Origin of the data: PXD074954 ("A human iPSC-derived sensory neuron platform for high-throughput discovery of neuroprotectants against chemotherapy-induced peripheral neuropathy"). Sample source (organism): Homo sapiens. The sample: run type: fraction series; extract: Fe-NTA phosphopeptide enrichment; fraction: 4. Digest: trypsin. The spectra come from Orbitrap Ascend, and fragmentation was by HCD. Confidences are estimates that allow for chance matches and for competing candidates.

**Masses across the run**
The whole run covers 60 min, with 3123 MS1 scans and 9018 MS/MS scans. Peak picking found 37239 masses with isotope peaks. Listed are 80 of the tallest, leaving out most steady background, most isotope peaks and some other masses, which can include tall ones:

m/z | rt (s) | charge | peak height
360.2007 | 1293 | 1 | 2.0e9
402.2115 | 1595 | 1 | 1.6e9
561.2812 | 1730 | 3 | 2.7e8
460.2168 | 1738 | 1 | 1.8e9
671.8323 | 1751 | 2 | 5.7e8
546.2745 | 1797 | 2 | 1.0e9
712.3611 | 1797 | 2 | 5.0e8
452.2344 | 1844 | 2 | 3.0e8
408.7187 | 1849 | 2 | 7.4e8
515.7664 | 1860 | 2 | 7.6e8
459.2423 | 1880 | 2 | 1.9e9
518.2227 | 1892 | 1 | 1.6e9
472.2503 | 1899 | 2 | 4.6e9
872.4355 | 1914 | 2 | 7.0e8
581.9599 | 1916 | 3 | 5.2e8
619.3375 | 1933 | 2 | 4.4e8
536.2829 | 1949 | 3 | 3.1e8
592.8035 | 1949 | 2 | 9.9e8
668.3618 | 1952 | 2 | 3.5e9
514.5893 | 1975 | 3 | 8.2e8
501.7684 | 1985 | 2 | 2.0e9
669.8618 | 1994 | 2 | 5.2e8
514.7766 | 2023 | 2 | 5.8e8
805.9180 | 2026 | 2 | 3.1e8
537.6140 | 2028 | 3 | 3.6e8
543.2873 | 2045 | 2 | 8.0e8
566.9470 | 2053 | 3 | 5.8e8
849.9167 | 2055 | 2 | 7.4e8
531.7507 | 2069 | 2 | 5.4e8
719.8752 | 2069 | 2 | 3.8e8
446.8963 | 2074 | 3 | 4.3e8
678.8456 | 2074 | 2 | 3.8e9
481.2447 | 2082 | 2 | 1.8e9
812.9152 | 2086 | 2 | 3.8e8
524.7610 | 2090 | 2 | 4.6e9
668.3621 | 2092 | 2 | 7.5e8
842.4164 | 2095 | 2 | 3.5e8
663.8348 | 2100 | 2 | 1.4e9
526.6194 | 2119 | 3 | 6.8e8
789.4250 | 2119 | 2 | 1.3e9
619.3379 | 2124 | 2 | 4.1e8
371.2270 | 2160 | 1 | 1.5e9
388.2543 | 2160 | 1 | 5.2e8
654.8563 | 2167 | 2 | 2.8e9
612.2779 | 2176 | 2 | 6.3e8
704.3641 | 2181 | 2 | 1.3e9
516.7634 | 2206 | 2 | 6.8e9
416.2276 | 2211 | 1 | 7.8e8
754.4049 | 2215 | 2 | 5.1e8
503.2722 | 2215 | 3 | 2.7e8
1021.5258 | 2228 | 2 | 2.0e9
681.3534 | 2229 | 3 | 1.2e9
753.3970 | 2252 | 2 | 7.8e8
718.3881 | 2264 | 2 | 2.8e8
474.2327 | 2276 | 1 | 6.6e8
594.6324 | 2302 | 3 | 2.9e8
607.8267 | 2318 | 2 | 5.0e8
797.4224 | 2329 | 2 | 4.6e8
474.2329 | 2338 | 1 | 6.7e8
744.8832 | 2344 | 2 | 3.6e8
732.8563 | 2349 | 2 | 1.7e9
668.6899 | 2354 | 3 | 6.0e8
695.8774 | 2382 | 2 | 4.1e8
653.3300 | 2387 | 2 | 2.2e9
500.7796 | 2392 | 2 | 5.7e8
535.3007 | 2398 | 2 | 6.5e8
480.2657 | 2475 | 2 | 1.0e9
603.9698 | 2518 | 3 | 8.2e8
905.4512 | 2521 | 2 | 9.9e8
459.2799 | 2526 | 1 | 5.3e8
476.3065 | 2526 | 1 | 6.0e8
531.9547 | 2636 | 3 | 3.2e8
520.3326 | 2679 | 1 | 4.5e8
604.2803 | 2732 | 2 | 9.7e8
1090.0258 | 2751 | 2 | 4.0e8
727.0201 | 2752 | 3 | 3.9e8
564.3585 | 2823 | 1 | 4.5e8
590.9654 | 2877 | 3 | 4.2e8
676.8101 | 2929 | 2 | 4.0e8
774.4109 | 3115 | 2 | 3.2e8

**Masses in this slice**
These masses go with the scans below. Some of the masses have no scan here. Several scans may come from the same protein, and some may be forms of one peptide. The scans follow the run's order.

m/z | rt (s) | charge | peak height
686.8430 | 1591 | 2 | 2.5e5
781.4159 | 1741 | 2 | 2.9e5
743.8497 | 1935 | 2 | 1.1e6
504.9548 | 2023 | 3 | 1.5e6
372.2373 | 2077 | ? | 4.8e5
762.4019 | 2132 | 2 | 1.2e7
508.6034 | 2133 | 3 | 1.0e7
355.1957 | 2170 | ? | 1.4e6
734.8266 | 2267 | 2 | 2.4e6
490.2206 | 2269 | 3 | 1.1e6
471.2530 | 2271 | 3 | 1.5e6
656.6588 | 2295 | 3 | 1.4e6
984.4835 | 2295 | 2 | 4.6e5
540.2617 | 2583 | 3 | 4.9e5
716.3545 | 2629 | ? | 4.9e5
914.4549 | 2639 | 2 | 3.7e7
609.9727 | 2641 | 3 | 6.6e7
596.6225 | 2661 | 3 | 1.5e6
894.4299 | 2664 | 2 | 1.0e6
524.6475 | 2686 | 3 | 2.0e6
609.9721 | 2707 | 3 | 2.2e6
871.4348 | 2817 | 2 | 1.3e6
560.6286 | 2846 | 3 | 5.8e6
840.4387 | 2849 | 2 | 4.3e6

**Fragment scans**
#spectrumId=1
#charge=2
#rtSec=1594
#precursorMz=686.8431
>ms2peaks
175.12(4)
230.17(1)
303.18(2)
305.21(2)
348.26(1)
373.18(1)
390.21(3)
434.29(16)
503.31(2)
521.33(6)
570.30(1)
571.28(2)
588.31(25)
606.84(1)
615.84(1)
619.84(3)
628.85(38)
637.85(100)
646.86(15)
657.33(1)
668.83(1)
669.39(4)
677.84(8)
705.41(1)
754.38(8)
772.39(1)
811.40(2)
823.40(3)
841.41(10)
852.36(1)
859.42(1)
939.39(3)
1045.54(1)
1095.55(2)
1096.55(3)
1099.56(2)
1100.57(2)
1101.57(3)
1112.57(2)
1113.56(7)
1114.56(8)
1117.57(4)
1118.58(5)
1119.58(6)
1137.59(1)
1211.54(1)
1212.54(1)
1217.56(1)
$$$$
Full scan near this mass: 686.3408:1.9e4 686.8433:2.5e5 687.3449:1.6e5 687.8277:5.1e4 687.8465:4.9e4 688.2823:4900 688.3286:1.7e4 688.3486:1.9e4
Marked peaks: y1 = 175.12, tag ion = 305.21, a1 = 348.26, y5-18 = 570.30, y5-17 = 571.28, y5 = 588.31, precursor-98^2 = 637.85, y6-98 = 657.33, precursor-18^2 = 677.84, b8-98 = 1100.57
Possible sequences:
1) [+304.2071]-AELS[+79.9663]EGQVR (0.45)
Source protein: Isoform 2 of Tropomyosin alpha-1 chain (TPM1, P09493-2) (or a close relative), if the peptide is right

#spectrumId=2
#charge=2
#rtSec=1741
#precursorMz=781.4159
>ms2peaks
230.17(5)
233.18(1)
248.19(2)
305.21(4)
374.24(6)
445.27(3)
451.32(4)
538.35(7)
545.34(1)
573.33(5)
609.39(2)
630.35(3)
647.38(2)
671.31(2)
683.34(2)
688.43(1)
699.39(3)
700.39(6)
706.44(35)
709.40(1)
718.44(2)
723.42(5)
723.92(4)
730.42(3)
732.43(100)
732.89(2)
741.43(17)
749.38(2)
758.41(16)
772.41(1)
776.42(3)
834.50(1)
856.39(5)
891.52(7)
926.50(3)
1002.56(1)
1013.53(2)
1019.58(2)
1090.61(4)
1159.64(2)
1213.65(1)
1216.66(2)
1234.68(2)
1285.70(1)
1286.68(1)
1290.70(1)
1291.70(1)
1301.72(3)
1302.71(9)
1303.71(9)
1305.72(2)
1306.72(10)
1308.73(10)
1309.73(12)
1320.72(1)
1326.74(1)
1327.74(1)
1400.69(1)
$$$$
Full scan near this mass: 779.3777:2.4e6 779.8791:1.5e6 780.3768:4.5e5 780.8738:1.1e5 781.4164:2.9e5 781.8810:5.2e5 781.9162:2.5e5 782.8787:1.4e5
Marked peaks: tag ion = 305.21, b2-98 = 445.27, y1 = 451.32, y2 = 538.35, b3-98 = 573.33, y3 = 609.39, b4-98 = 630.35, b3 = 671.31, y4-18 = 688.43, y4 = 706.44, precursor-98^2 = 732.43, b5-98 = 758.41, precursor-18^2 = 772.41, y5 = 834.50, b5 = 856.39, y6 = 891.52, b7-98 = 926.50, y7-17 = 1002.56, b8-98 = 1013.53, y7 = 1019.58, y8 = 1090.61
Possible sequences:
1) [+304.2071]-S[+79.9663]AQGQPASK[+304.2071] (0.99)
Source protein: DNA-binding protein SMUBP-2 (IGHMBP2, P38935)

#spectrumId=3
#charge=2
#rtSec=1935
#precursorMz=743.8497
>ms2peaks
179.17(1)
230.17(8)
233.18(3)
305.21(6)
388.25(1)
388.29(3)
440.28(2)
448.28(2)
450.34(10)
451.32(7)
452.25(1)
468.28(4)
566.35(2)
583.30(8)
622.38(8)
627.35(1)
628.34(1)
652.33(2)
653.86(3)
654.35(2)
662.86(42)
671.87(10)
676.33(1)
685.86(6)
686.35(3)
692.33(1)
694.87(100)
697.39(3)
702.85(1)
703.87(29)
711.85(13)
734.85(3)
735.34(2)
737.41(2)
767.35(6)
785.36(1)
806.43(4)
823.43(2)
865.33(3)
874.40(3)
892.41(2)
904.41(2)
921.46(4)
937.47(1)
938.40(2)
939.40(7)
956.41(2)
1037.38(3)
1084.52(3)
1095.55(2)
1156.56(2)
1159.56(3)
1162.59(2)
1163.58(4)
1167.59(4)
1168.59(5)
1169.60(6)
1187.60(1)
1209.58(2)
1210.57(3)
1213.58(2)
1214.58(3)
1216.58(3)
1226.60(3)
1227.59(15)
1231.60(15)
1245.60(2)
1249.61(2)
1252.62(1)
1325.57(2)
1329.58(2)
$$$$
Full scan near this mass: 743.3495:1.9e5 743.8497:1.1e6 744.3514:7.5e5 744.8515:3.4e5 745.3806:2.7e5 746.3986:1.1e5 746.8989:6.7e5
Marked peaks: tag ion = 305.21, y1 = 451.32, b1 = 452.25, y2 = 566.35, b4-98 = 692.33, precursor-98^2 = 694.87, y3 = 697.39, precursor-64^2 = 711.85, precursor-18^2 = 734.85, precursor-17^2 = 735.34, y5-98 = 823.43, y6-98 = 937.47, b6-98 = 938.40
Possible sequences:
1) [+304.2071]-M[+15.9949]NGS[+79.9663]MDK[+304.2071] (0.99)
Source protein: Volume-regulated anion channel subunit LRRC8A (LRRC8A, Q8IWT6)

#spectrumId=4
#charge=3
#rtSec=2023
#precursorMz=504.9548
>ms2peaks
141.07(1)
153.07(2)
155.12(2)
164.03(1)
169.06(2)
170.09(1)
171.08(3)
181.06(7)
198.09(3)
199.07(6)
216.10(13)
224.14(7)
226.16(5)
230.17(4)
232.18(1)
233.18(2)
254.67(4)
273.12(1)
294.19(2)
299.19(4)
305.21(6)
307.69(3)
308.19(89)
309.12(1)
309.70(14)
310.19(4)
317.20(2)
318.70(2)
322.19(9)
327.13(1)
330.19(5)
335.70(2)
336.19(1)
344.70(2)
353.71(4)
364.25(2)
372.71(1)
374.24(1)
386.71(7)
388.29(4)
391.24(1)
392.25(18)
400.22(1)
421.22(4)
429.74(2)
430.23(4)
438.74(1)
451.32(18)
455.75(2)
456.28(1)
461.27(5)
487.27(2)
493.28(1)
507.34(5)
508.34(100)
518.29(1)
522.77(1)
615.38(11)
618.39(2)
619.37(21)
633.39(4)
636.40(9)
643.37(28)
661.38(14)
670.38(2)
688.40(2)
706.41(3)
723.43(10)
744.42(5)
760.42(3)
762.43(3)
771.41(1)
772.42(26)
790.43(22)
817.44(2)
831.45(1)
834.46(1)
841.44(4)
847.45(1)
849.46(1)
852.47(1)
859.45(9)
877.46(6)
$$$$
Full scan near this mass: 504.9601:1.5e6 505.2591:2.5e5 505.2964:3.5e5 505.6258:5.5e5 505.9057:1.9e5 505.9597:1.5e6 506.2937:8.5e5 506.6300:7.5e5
Marked peaks: internal QS-18 = 198.09, internal QS = 216.10, y1^2 = 226.16, y2^2 = 254.67, internal SQG = 273.12, tag ion = 305.21, y3-17^2 = 310.19, y3^2 = 318.70, y4-17^2 = 353.71, y1 = 451.32, y2 = 508.34, y3-18 = 618.39, y3-17 = 619.37, y3 = 636.40, y4-17 = 706.41, y4 = 723.43, a4 = 762.43, b4-18 = 772.42, b4 = 790.43, y5-17 = 834.46, a5 = 849.46, b5-18 = 859.45, b5 = 877.46
Possible sequences:
1) [+304.2071]-EEVQSQGK[+304.2071] (0.90)
Source protein: DIS3-like exonuclease 1 (DIS3L, Q8TF46)

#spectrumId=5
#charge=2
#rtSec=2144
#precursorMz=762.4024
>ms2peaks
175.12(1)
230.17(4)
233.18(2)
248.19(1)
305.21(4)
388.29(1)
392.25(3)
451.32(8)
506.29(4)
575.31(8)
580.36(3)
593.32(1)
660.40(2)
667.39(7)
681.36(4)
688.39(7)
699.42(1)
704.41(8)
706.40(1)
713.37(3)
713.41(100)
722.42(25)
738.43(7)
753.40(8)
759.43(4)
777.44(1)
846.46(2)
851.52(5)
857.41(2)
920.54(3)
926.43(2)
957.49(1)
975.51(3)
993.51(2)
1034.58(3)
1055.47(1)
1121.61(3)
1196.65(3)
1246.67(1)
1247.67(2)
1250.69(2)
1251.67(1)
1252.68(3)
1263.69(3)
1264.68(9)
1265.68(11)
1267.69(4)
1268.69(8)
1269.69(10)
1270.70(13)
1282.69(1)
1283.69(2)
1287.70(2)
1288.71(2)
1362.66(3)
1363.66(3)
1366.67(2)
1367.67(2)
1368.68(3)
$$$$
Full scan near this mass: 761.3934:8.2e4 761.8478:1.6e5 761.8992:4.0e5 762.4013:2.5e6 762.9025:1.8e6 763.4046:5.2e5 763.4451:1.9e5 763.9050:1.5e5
Marked peaks: tag ion = 305.21, b1 = 392.25, y1 = 451.32, b2 = 506.29, b3-98 = 575.31, y2 = 580.36, y3 = 667.39, b4-98 = 688.39, precursor-98^2 = 713.41, y4 = 738.43, precursor-18^2 = 753.40, b5-98 = 759.43, b6-98 = 846.46, y5 = 851.52, b5 = 857.41, y6-98 = 920.54, b6-18 = 926.43, b7-98 = 975.51, y7-98 = 1034.58, b7-18 = 1055.47
Possible sequences:
1) [+304.2071]-SNS[+79.9663]LASEK[+304.2071] (0.99)
Source protein: TBC1 domain family member 4 (TBC1D4, O60343)

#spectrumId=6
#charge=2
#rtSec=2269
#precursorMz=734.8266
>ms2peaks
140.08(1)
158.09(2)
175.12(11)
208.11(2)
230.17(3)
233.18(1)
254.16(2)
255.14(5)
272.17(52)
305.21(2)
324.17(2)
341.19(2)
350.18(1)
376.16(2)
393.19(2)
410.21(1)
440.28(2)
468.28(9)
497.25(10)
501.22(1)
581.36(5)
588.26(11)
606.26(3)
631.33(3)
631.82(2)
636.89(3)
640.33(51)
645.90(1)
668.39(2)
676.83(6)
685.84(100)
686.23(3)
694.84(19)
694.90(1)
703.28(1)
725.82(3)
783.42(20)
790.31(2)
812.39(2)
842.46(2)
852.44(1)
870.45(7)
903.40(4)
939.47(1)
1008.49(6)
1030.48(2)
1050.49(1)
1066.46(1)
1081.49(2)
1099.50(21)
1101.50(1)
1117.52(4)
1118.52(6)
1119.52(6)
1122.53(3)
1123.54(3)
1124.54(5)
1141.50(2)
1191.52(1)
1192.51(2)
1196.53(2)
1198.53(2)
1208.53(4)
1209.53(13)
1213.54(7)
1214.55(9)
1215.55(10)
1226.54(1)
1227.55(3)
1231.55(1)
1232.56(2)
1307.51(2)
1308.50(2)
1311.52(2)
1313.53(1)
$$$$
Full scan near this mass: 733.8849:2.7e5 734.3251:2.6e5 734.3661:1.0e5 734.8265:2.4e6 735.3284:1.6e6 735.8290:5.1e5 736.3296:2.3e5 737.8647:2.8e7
Marked peaks: y1-17 = 158.09, y1 = 175.12, y2-18 = 254.16, y2-17 = 255.14, y2 = 272.17, tag ion = 305.21, y3-98 = 341.19, a1 = 440.28, b1 = 468.28, y4-98 = 501.22, b2 = 581.36, y5-98 = 588.26, b3 = 668.39, precursor-98^2 = 685.84, y5 = 686.23, y6-98 = 703.28, precursor-18^2 = 725.82, b4 = 783.42, y7-98 = 790.31, a5 = 842.46, b5-18 = 852.44, b5 = 870.45, y8-98 = 903.40, b6 = 1030.48, b7-98 = 1099.50
Possible sequences:
1) [+304.2071]-YLSDSC[+57.0215]S[+79.9663]PR (0.99)
Source protein: Conserved oligomeric Golgi complex subunit 7 (COG7, P83436)

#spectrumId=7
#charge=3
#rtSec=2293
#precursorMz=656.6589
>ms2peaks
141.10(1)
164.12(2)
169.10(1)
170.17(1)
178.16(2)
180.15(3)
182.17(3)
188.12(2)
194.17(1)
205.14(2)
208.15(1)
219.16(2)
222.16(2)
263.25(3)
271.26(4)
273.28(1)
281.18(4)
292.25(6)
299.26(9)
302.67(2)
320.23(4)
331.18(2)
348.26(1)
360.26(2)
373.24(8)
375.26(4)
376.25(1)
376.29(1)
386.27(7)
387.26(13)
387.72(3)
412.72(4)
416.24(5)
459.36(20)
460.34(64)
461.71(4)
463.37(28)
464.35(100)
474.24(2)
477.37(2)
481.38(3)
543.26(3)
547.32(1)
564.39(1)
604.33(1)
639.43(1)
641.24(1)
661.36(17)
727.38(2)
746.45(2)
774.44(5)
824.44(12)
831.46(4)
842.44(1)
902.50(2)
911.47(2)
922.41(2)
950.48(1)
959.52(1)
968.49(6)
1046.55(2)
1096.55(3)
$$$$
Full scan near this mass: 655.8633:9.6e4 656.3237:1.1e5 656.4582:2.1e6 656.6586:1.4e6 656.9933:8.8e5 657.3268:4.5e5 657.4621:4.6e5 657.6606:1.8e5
Marked peaks: a1 = 348.26, b1 = 376.25, y9-98^2 = 412.72, y9^2 = 461.71, y5 = 474.24, y6-98 = 543.26, b4 = 547.32, b5 = 604.33, y6 = 641.24, b6 = 661.36, y8-98 = 727.38, a7 = 746.45, b7 = 774.44, y9-98 = 824.44, b8 = 831.46, b9 = 902.50, y10-98 = 911.47, y9 = 922.41, b10 = 959.52, y11-98 = 968.49, b11 = 1046.55, y13-98 = 1096.55
Possible sequences:
1) [+304.2071]-AGGGGGLGAGSPALS[+79.9663]GGQGR (0.99)
Source protein: Ras-related protein Rab-12 (RAB12, Q6IQ22)

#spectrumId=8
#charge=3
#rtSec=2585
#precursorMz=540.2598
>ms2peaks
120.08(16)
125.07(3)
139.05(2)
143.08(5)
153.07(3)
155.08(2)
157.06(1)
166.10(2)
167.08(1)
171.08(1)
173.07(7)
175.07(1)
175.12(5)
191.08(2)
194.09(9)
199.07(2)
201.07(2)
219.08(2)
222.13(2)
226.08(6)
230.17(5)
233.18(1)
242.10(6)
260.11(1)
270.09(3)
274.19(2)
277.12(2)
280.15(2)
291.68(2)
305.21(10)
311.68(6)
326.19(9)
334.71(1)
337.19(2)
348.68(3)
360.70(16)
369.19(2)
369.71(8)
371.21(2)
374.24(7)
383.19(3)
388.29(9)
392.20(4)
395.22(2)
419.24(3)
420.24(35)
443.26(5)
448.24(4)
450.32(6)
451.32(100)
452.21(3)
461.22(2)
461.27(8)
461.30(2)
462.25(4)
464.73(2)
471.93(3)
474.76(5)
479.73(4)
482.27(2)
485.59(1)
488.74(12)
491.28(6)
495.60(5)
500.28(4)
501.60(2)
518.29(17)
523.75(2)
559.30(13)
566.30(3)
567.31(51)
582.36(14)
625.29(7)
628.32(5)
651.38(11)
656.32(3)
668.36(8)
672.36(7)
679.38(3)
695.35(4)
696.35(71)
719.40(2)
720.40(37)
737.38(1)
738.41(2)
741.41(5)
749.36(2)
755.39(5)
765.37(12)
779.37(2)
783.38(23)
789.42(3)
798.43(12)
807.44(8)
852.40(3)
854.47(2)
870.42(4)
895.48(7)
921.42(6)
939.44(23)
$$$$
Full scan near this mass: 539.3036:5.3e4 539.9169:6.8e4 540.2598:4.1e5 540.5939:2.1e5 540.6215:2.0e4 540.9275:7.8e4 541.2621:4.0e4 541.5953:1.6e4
Marked peaks: imm. F = 120.08, internal SS-18 = 157.06, internal SS = 175.07, internal FE = 277.12, y2^2 = 291.68, tag ion = 305.21, y3-98^2 = 326.19, y4-98^2 = 369.71, b1 = 420.24, y1 = 451.32, b2 = 567.31, y2 = 582.36, y3-98 = 651.38, a3 = 668.36, b3 = 696.35, y4-98 = 738.41, y3 = 749.36, a4 = 755.39, b4-18 = 765.37, b4 = 783.38, b5-18 = 852.40, b5 = 870.42, b6-98 = 939.44
Possible sequences:
1) [+304.2071]-DFESSS[+79.9663]MK[+304.2071] (0.99)
Source protein: E3 ubiquitin-protein ligase RBBP6 (RBBP6, Q7Z6E9)

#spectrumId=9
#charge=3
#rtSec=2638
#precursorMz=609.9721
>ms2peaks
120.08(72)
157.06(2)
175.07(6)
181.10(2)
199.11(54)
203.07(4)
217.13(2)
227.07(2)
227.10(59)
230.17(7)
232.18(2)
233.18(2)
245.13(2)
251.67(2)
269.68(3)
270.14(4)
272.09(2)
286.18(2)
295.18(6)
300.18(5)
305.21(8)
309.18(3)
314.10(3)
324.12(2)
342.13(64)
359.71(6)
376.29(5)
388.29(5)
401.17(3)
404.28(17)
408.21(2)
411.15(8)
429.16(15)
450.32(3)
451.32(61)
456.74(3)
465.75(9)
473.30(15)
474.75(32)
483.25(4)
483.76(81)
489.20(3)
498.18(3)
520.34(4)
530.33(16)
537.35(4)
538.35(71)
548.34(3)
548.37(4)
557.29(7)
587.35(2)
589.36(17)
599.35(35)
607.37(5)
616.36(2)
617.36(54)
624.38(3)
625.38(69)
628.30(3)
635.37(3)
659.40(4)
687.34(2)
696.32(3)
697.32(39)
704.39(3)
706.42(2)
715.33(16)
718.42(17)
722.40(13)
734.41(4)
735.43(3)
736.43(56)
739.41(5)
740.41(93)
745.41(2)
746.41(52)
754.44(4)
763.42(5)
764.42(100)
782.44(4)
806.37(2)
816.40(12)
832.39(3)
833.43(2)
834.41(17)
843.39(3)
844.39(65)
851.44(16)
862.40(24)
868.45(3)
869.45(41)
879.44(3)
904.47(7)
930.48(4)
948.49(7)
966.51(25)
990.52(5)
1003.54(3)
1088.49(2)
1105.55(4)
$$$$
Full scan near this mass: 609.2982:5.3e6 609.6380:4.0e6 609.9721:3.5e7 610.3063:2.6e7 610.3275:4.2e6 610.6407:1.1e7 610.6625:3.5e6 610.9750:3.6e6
Marked peaks: imm. F = 120.08, internal SS-18 = 157.06, internal SS = 175.07, internal PE-28 = 199.11, internal DS = 203.07, internal FP-28 = 217.13, internal PE = 227.10, internal FP = 245.13, y2^2 = 269.68, tag ion = 305.21, internal PED-18 = 324.12, internal PED = 342.13, a1 = 376.29, b1 = 404.28, internal PEDS = 429.16, y1 = 451.32, b2-98 = 473.30, y6-18^2 = 474.75, y6^2 = 483.76, internal FPED = 489.20, y2-18 = 520.34, b3-98 = 530.33, y2 = 538.35, y7^2 = 557.29, y3-18 = 607.37, b4-98 = 617.36, y3 = 625.38, b3 = 628.30, a4 = 687.34, b4-18 = 697.32, b4 = 715.33, y4-18 = 722.40, y4 = 740.41, b5-98 = 764.42, a5 = 834.41, b5-18 = 844.39, y5-18 = 851.44, b5 = 862.40, y5 = 869.45, y6-18 = 948.49, y6 = 966.51, b7-98 = 990.52, b7 = 1088.49, b8-98 = 1105.55
Possible sequences:
1) [+304.2071]-VS[+79.9663]GSFPEDSSK[+304.2071] (0.99)
Source protein: Syntaxin-7 (STX7, O15400)

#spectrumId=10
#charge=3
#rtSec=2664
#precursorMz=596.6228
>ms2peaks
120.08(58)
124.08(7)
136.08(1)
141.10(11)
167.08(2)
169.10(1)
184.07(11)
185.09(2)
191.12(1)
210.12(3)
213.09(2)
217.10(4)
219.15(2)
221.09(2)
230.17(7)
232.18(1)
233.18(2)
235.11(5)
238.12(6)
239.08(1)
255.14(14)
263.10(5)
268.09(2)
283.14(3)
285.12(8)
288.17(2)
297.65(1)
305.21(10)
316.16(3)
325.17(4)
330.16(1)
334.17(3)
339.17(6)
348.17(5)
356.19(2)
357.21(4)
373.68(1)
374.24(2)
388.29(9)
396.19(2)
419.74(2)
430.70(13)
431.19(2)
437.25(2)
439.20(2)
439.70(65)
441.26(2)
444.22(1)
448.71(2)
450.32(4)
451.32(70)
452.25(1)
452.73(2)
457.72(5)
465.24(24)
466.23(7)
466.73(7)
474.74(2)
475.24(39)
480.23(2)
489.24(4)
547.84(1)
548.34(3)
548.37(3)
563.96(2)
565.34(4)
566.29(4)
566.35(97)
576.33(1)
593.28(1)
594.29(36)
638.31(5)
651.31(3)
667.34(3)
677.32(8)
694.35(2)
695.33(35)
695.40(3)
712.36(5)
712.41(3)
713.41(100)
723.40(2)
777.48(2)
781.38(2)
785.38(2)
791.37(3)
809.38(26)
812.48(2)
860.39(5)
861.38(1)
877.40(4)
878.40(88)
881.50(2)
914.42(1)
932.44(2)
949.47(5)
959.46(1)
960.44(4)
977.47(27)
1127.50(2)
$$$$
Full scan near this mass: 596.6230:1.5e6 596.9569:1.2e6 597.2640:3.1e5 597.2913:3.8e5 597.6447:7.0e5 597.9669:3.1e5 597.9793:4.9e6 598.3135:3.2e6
Marked peaks: imm. F = 120.08, internal FD-28 = 235.11, internal FD = 263.10, tag ion = 305.21, y3^2 = 357.21, a1 = 437.25, y5-98^2 = 441.26, y1 = 451.32, b1 = 465.24, y2-18 = 548.34, precursor-98^3 = 563.96, a2 = 566.29, y2 = 566.35, b2 = 594.29, a3 = 667.34, b3-18 = 677.32, b3 = 695.33, y3-18 = 695.40, y3 = 713.41, a4 = 781.38, b4-18 = 791.37, b4 = 809.38, y4 = 812.48, b5-98 = 878.40, y5-98 = 881.50, b6-98 = 977.47
Possible sequences:
1) [+304.2071]-C[+57.0215]ETNS[+79.9663]VFDK[+304.2071] (0.99)
Source protein: Cilia- and flagella-associated protein 97 (CFAP97, Q9P2B7)

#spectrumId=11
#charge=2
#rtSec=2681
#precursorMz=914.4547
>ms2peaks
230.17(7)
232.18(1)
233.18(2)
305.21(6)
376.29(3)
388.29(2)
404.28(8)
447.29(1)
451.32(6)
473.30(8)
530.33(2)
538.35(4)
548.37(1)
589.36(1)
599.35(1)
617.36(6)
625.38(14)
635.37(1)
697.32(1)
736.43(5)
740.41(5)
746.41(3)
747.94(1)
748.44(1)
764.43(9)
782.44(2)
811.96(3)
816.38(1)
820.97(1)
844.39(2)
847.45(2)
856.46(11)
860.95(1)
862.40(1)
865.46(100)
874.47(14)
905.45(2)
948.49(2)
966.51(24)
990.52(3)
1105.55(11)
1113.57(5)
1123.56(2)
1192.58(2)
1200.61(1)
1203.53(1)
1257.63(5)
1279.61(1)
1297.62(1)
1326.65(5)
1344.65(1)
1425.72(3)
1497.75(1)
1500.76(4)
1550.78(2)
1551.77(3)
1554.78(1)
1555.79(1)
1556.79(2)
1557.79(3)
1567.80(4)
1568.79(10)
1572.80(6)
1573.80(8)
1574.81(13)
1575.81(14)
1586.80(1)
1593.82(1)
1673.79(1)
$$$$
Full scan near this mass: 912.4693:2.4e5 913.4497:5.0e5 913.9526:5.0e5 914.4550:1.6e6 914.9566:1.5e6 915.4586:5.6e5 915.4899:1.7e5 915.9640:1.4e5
Same neutral mass as scan 9, in a different charge state. The peaks in common include scan 9's b1, b5, y1, y2, y3, y4 and y6.
Marked peaks: tag ion = 305.21, a1 = 376.29, b1 = 404.28, y1 = 451.32, b2-98 = 473.30, b3-98 = 530.33, y2 = 538.35, b4-98 = 617.36, y3 = 625.38, b4-18 = 697.32, y4 = 740.41, b5-98 = 764.43, b5-18 = 844.39, b5 = 862.40, precursor-98^2 = 865.46, precursor-18^2 = 905.45, y6-18 = 948.49, y6 = 966.51, b7-98 = 990.52, b8-98 = 1105.55, y7 = 1113.57, b9-98 = 1192.58, y8 = 1200.61, b8 = 1203.53, y9 = 1257.63, b10-98 = 1279.61, y10-98 = 1326.65
Possible sequences:
1) [+304.2071]-VS[+79.9663]GSFPEDSSK[+304.2071] (0.99)
Source protein: Syntaxin-7 (STX7, O15400)

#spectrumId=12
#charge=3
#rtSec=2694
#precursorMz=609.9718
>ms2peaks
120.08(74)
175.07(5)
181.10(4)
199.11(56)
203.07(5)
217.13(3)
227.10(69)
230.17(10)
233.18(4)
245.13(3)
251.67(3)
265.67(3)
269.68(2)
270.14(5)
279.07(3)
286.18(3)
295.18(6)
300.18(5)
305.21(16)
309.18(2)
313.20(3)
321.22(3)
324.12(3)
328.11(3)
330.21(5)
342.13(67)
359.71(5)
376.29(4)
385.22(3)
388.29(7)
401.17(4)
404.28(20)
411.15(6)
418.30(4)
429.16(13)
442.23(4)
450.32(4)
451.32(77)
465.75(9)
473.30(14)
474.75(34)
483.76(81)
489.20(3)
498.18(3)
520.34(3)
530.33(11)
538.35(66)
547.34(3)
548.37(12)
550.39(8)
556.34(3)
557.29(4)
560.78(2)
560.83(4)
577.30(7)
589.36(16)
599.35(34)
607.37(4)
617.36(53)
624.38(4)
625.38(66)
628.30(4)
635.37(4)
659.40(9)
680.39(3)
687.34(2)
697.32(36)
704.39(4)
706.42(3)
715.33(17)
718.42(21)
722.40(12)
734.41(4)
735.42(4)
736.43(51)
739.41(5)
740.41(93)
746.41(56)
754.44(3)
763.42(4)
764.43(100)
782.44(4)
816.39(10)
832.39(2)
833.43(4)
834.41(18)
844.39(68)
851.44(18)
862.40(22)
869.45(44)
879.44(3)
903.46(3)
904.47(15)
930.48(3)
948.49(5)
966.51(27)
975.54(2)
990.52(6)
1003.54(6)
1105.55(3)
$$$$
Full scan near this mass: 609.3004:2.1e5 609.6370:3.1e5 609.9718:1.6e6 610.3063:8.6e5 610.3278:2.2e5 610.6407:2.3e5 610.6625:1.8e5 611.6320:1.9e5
The same precursor as scan 9. Recurring here: that scan's y2, y2^2, y3, y4, y5, y6, y6^2 and y7^2.
Marked peaks: imm. F = 120.08, internal SS = 175.07, internal PE-28 = 199.11, internal DS = 203.07, internal FP-28 = 217.13, internal PE = 227.10, internal FP = 245.13, y2^2 = 269.68, tag ion = 305.21, internal PED-18 = 324.12, internal PED = 342.13, a1 = 376.29, b1 = 404.28, internal PEDS = 429.16, y1 = 451.32, b2-98 = 473.30, y6-18^2 = 474.75, y6^2 = 483.76, internal FPED = 489.20, y2-18 = 520.34, b3-98 = 530.33, y2 = 538.35, y7^2 = 557.29, y3-18 = 607.37, b4-98 = 617.36, y3 = 625.38, b3 = 628.30, a4 = 687.34, b4-18 = 697.32, b4 = 715.33, y4-18 = 722.40, y4 = 740.41, b5-98 = 764.43, a5 = 834.41, b5-18 = 844.39, y5-18 = 851.44, b5 = 862.40, y5 = 869.45, y6-18 = 948.49, y6 = 966.51, b7-98 = 990.52, b8-98 = 1105.55
Possible sequences:
1) [+304.2071]-VS[+79.9663]GSFPEDSSK[+304.2071] (0.99)
Source protein: Syntaxin-7 (STX7, O15400)

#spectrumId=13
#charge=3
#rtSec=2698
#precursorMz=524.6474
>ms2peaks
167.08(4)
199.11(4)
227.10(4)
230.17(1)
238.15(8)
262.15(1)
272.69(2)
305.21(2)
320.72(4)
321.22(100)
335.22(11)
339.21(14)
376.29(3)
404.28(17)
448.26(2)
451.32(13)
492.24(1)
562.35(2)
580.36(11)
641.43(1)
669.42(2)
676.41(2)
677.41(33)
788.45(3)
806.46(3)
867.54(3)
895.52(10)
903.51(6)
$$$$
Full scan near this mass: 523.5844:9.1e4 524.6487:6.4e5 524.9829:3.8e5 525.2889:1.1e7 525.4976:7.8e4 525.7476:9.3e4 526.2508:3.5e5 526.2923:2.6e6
Marked peaks: internal S[-18.0106]P = 167.08, internal PE-28 = 199.11, internal PE = 227.10, tag ion = 305.21, y3^2 = 339.21, a1 = 376.29, b1 = 404.28, y1 = 451.32, y2-18 = 562.35, y2 = 580.36, a4 = 641.43, b4 = 669.42, y3 = 677.41, y4-18 = 788.45, y4 = 806.46, b6 = 895.52, y5 = 903.51
Possible sequences:
1) [+304.2071]-VVS[-18.0106]PPEPEK[+304.2071] (0.85)
Source protein: Cell cycle and apoptosis regulator protein 2 (CCAR2, Q8N163)

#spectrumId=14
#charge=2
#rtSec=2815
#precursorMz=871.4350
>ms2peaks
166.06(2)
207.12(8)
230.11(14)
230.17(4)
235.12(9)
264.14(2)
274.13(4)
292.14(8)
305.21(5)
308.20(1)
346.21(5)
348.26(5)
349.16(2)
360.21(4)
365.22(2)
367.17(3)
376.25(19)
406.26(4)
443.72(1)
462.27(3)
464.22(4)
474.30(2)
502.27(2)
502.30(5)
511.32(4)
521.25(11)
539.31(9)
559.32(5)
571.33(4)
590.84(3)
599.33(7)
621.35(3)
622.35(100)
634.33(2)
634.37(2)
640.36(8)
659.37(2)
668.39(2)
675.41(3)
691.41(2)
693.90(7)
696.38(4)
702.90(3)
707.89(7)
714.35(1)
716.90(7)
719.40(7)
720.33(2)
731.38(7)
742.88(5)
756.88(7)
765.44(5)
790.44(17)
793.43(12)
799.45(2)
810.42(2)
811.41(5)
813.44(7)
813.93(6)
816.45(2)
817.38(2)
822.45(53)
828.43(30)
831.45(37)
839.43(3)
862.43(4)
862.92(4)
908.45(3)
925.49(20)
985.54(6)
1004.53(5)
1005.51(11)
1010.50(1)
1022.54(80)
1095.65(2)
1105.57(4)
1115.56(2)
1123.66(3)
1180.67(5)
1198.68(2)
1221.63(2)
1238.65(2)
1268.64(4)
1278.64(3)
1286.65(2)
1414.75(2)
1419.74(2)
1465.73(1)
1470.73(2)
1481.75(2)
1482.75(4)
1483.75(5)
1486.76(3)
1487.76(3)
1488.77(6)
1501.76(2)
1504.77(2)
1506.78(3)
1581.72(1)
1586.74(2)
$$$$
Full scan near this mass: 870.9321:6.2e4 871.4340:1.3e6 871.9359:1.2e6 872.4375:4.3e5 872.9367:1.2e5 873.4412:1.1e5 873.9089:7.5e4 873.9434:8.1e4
Marked peaks: internal PH-28 = 207.12, y2 = 230.11, internal PH = 235.12, internal GPH = 292.14, tag ion = 305.21, internal PPL = 308.20, a1 = 348.26, y3-18 = 349.16, internal PPLG = 365.22, y3 = 367.17, b1 = 376.25, internal PPPLG = 462.27, y4 = 464.22, internal PLGPH = 502.27, internal PPPPL = 502.30, a2 = 511.32, y5 = 521.25, b2 = 539.31, internal PPPPLG = 559.32, internal PPLGPH = 599.33, b3-98 = 622.35, y6 = 634.33, b11-98^2 = 707.89, y7-17 = 714.35, b4-98 = 719.40, b3 = 720.33, y7 = 731.38, b11^2 = 756.88, y8-17 = 811.41, b5-98 = 816.45, b4 = 817.38, precursor-98^2 = 822.45, y8 = 828.43, precursor-18^2 = 862.43, precursor-17^2 = 862.92, y9 = 925.49, y10-17 = 1005.51, y10 = 1022.54, y11-98 = 1105.57, b9-98 = 1180.67, b8 = 1221.63, y12-98 = 1268.64, b9 = 1278.64
Possible sequences:
1) [+304.2071]-AYT[+79.9663]PPPPLGPHPN (0.99)
Source protein: Probable helicase with zinc finger domain (HELZ, P42694)

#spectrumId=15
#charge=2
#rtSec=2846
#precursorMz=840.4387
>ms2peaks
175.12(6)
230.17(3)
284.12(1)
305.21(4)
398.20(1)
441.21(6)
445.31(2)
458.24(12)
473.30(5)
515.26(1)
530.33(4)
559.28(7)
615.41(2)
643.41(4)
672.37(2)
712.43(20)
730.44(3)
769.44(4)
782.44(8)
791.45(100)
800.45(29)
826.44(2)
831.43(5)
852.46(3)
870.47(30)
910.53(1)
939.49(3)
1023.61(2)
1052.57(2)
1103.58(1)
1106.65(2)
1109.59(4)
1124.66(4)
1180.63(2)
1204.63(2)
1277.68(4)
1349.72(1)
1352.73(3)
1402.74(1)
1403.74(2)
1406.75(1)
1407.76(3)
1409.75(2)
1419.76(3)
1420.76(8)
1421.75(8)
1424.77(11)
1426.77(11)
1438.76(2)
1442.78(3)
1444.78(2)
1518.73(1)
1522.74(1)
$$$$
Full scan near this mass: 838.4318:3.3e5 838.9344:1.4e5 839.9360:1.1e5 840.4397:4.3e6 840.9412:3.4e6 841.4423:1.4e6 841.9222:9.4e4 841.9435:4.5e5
Marked peaks: y1 = 175.12, internal PGE = 284.12, tag ion = 305.21, y4-17 = 441.21, a2 = 445.31, y4 = 458.24, b2 = 473.30, b3 = 530.33, y5 = 559.28, a4 = 615.41, b4 = 643.41, y6 = 672.37, b5-98 = 712.43, precursor-98^2 = 791.45, precursor-18^2 = 831.43, y8-18 = 852.46, y8 = 870.47, b7-98 = 910.53, y9-98 = 939.49, b8-98 = 1023.61, y10-98 = 1052.57, b8-18 = 1103.58, y11-98 = 1109.59, b9-98 = 1124.66, y12-98 = 1180.63, b9-18 = 1204.63
Possible sequences:
1) [+304.2071]-PAGLS[+79.9663]PTLTPGER (0.98)
Source protein: Transcription cofactor vestigial-like protein 4 (VGLL4, Q14135)

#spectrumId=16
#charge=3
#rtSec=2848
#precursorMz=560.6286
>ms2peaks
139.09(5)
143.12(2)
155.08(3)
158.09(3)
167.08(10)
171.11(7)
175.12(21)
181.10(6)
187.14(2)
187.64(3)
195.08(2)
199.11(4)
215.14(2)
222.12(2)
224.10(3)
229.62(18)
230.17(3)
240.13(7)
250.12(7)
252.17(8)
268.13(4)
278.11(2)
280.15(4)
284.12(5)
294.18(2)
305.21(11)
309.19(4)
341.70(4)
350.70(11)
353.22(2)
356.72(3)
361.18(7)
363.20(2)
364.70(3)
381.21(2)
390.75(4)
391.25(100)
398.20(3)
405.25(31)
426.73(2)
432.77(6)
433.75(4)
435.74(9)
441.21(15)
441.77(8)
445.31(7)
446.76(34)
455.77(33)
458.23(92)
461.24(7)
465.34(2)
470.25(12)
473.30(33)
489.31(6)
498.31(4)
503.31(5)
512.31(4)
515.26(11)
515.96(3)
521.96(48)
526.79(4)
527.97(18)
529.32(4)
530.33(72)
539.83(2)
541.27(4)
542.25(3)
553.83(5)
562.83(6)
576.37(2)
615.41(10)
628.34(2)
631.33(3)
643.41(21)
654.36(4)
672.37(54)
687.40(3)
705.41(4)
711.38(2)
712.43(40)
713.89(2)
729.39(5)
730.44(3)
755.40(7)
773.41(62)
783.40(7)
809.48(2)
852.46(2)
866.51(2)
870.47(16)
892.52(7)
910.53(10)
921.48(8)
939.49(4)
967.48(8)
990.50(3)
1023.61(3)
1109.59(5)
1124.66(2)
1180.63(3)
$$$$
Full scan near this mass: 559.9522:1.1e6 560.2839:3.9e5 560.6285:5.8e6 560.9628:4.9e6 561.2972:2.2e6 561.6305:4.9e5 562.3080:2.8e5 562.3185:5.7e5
The same neutral mass as scan 15, at another charge and at about the same time. Recurring here: scan 15's b2, b3, b4, y1, y4, y6 and y8.
Marked peaks: internal GL-28 = 143.12, internal PG = 155.08, y1-17 = 158.09, internal GL = 171.11, y1 = 175.12, y3^2 = 181.10, internal TL-28 = 187.14, internal PT = 199.11, internal TL = 215.14, y4^2 = 229.62, y5^2 = 280.15, internal PGE = 284.12, tag ion = 305.21, y3 = 361.18, y8-18^2 = 426.73, y8^2 = 435.74, y4-17 = 441.21, a2 = 445.31, y4 = 458.23, y9-98^2 = 470.25, b2 = 473.30, b3-18 = 512.31, y10-98^2 = 526.79, precursor-98^3 = 527.97, b3 = 530.33, y5-18 = 541.27, y5-17 = 542.25, a4 = 615.41, b4 = 643.41, y6-18 = 654.36, y6 = 672.37, b5-98 = 712.43, y7-18 = 755.40, y7 = 773.41, b6-98 = 809.48, y8-18 = 852.46, y8 = 870.47, b7-98 = 910.53, y9-98 = 939.49, b7-18 = 990.50, b8-98 = 1023.61, y11-98 = 1109.59, b9-98 = 1124.66, y12-98 = 1180.63
Possible sequences:
1) [+304.2071]-PAGLS[+79.9663]PTLTPGER (0.99)
Source protein: Transcription cofactor vestigial-like protein 4 (VGLL4, Q14135)

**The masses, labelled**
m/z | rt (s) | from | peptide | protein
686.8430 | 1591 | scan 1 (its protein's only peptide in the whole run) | [+304.2071]-AELS[+79.9663]EGQVR (only a guess) | TPM1 (or a close relative), if the peptide is right (rests on one peptide)
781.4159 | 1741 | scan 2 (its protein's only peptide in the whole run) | [+304.2071]-S[+79.9663]AQGQPASK[+304.2071] | IGHMBP2 (rests on one peptide)
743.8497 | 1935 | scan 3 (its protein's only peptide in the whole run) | [+304.2071]-M[+15.9949]NGS[+79.9663]MDK[+304.2071] | LRRC8A (rests on one peptide)
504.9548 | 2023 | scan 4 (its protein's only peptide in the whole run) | [+304.2071]-EEVQSQGK[+304.2071] | DIS3L (rests on one peptide)
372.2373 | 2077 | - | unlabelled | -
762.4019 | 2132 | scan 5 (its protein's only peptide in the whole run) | [+304.2071]-SNS[+79.9663]LASEK[+304.2071] | TBC1D4 (rests on one peptide)
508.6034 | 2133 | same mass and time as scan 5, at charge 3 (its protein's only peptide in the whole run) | [+304.2071]-SNS[+79.9663]LASEK[+304.2071] | TBC1D4 (rests on one peptide)
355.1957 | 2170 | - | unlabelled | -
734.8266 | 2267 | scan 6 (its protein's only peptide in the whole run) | [+304.2071]-YLSDSC[+57.0215]S[+79.9663]PR | COG7 (rests on one peptide)
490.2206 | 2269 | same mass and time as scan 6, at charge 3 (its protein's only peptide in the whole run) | [+304.2071]-YLSDSC[+57.0215]S[+79.9663]PR | COG7 (rests on one peptide)
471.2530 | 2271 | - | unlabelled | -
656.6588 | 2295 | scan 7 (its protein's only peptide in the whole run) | [+304.2071]-AGGGGGLGAGSPALS[+79.9663]GGQGR | RAB12 (rests on one peptide)
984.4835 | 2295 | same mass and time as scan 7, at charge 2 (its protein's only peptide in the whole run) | [+304.2071]-AGGGGGLGAGSPALS[+79.9663]GGQGR | RAB12 (rests on one peptide)
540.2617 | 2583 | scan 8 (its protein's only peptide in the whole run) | [+304.2071]-DFESSS[+79.9663]MK[+304.2071] | RBBP6 (rests on one peptide)
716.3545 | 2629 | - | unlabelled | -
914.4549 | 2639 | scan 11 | [+304.2071]-VS[+79.9663]GSFPEDSSK[+304.2071] | STX7
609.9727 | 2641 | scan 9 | [+304.2071]-VS[+79.9663]GSFPEDSSK[+304.2071] | STX7
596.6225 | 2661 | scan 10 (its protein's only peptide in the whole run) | [+304.2071]-C[+57.0215]ETNS[+79.9663]VFDK[+304.2071] | CFAP97 (rests on one peptide)
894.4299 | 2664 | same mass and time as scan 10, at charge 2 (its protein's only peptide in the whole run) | [+304.2071]-C[+57.0215]ETNS[+79.9663]VFDK[+304.2071] | CFAP97 (rests on one peptide)
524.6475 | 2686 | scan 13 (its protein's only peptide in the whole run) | [+304.2071]-VVS[-18.0106]PPEPEK[+304.2071] | CCAR2 (rests on one peptide)
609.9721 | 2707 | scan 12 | [+304.2071]-VS[+79.9663]GSFPEDSSK[+304.2071] | STX7
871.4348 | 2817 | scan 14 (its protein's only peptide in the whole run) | [+304.2071]-AYT[+79.9663]PPPPLGPHPN | HELZ (rests on one peptide)
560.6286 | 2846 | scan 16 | [+304.2071]-PAGLS[+79.9663]PTLTPGER | VGLL4
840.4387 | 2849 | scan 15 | [+304.2071]-PAGLS[+79.9663]PTLTPGER | VGLL4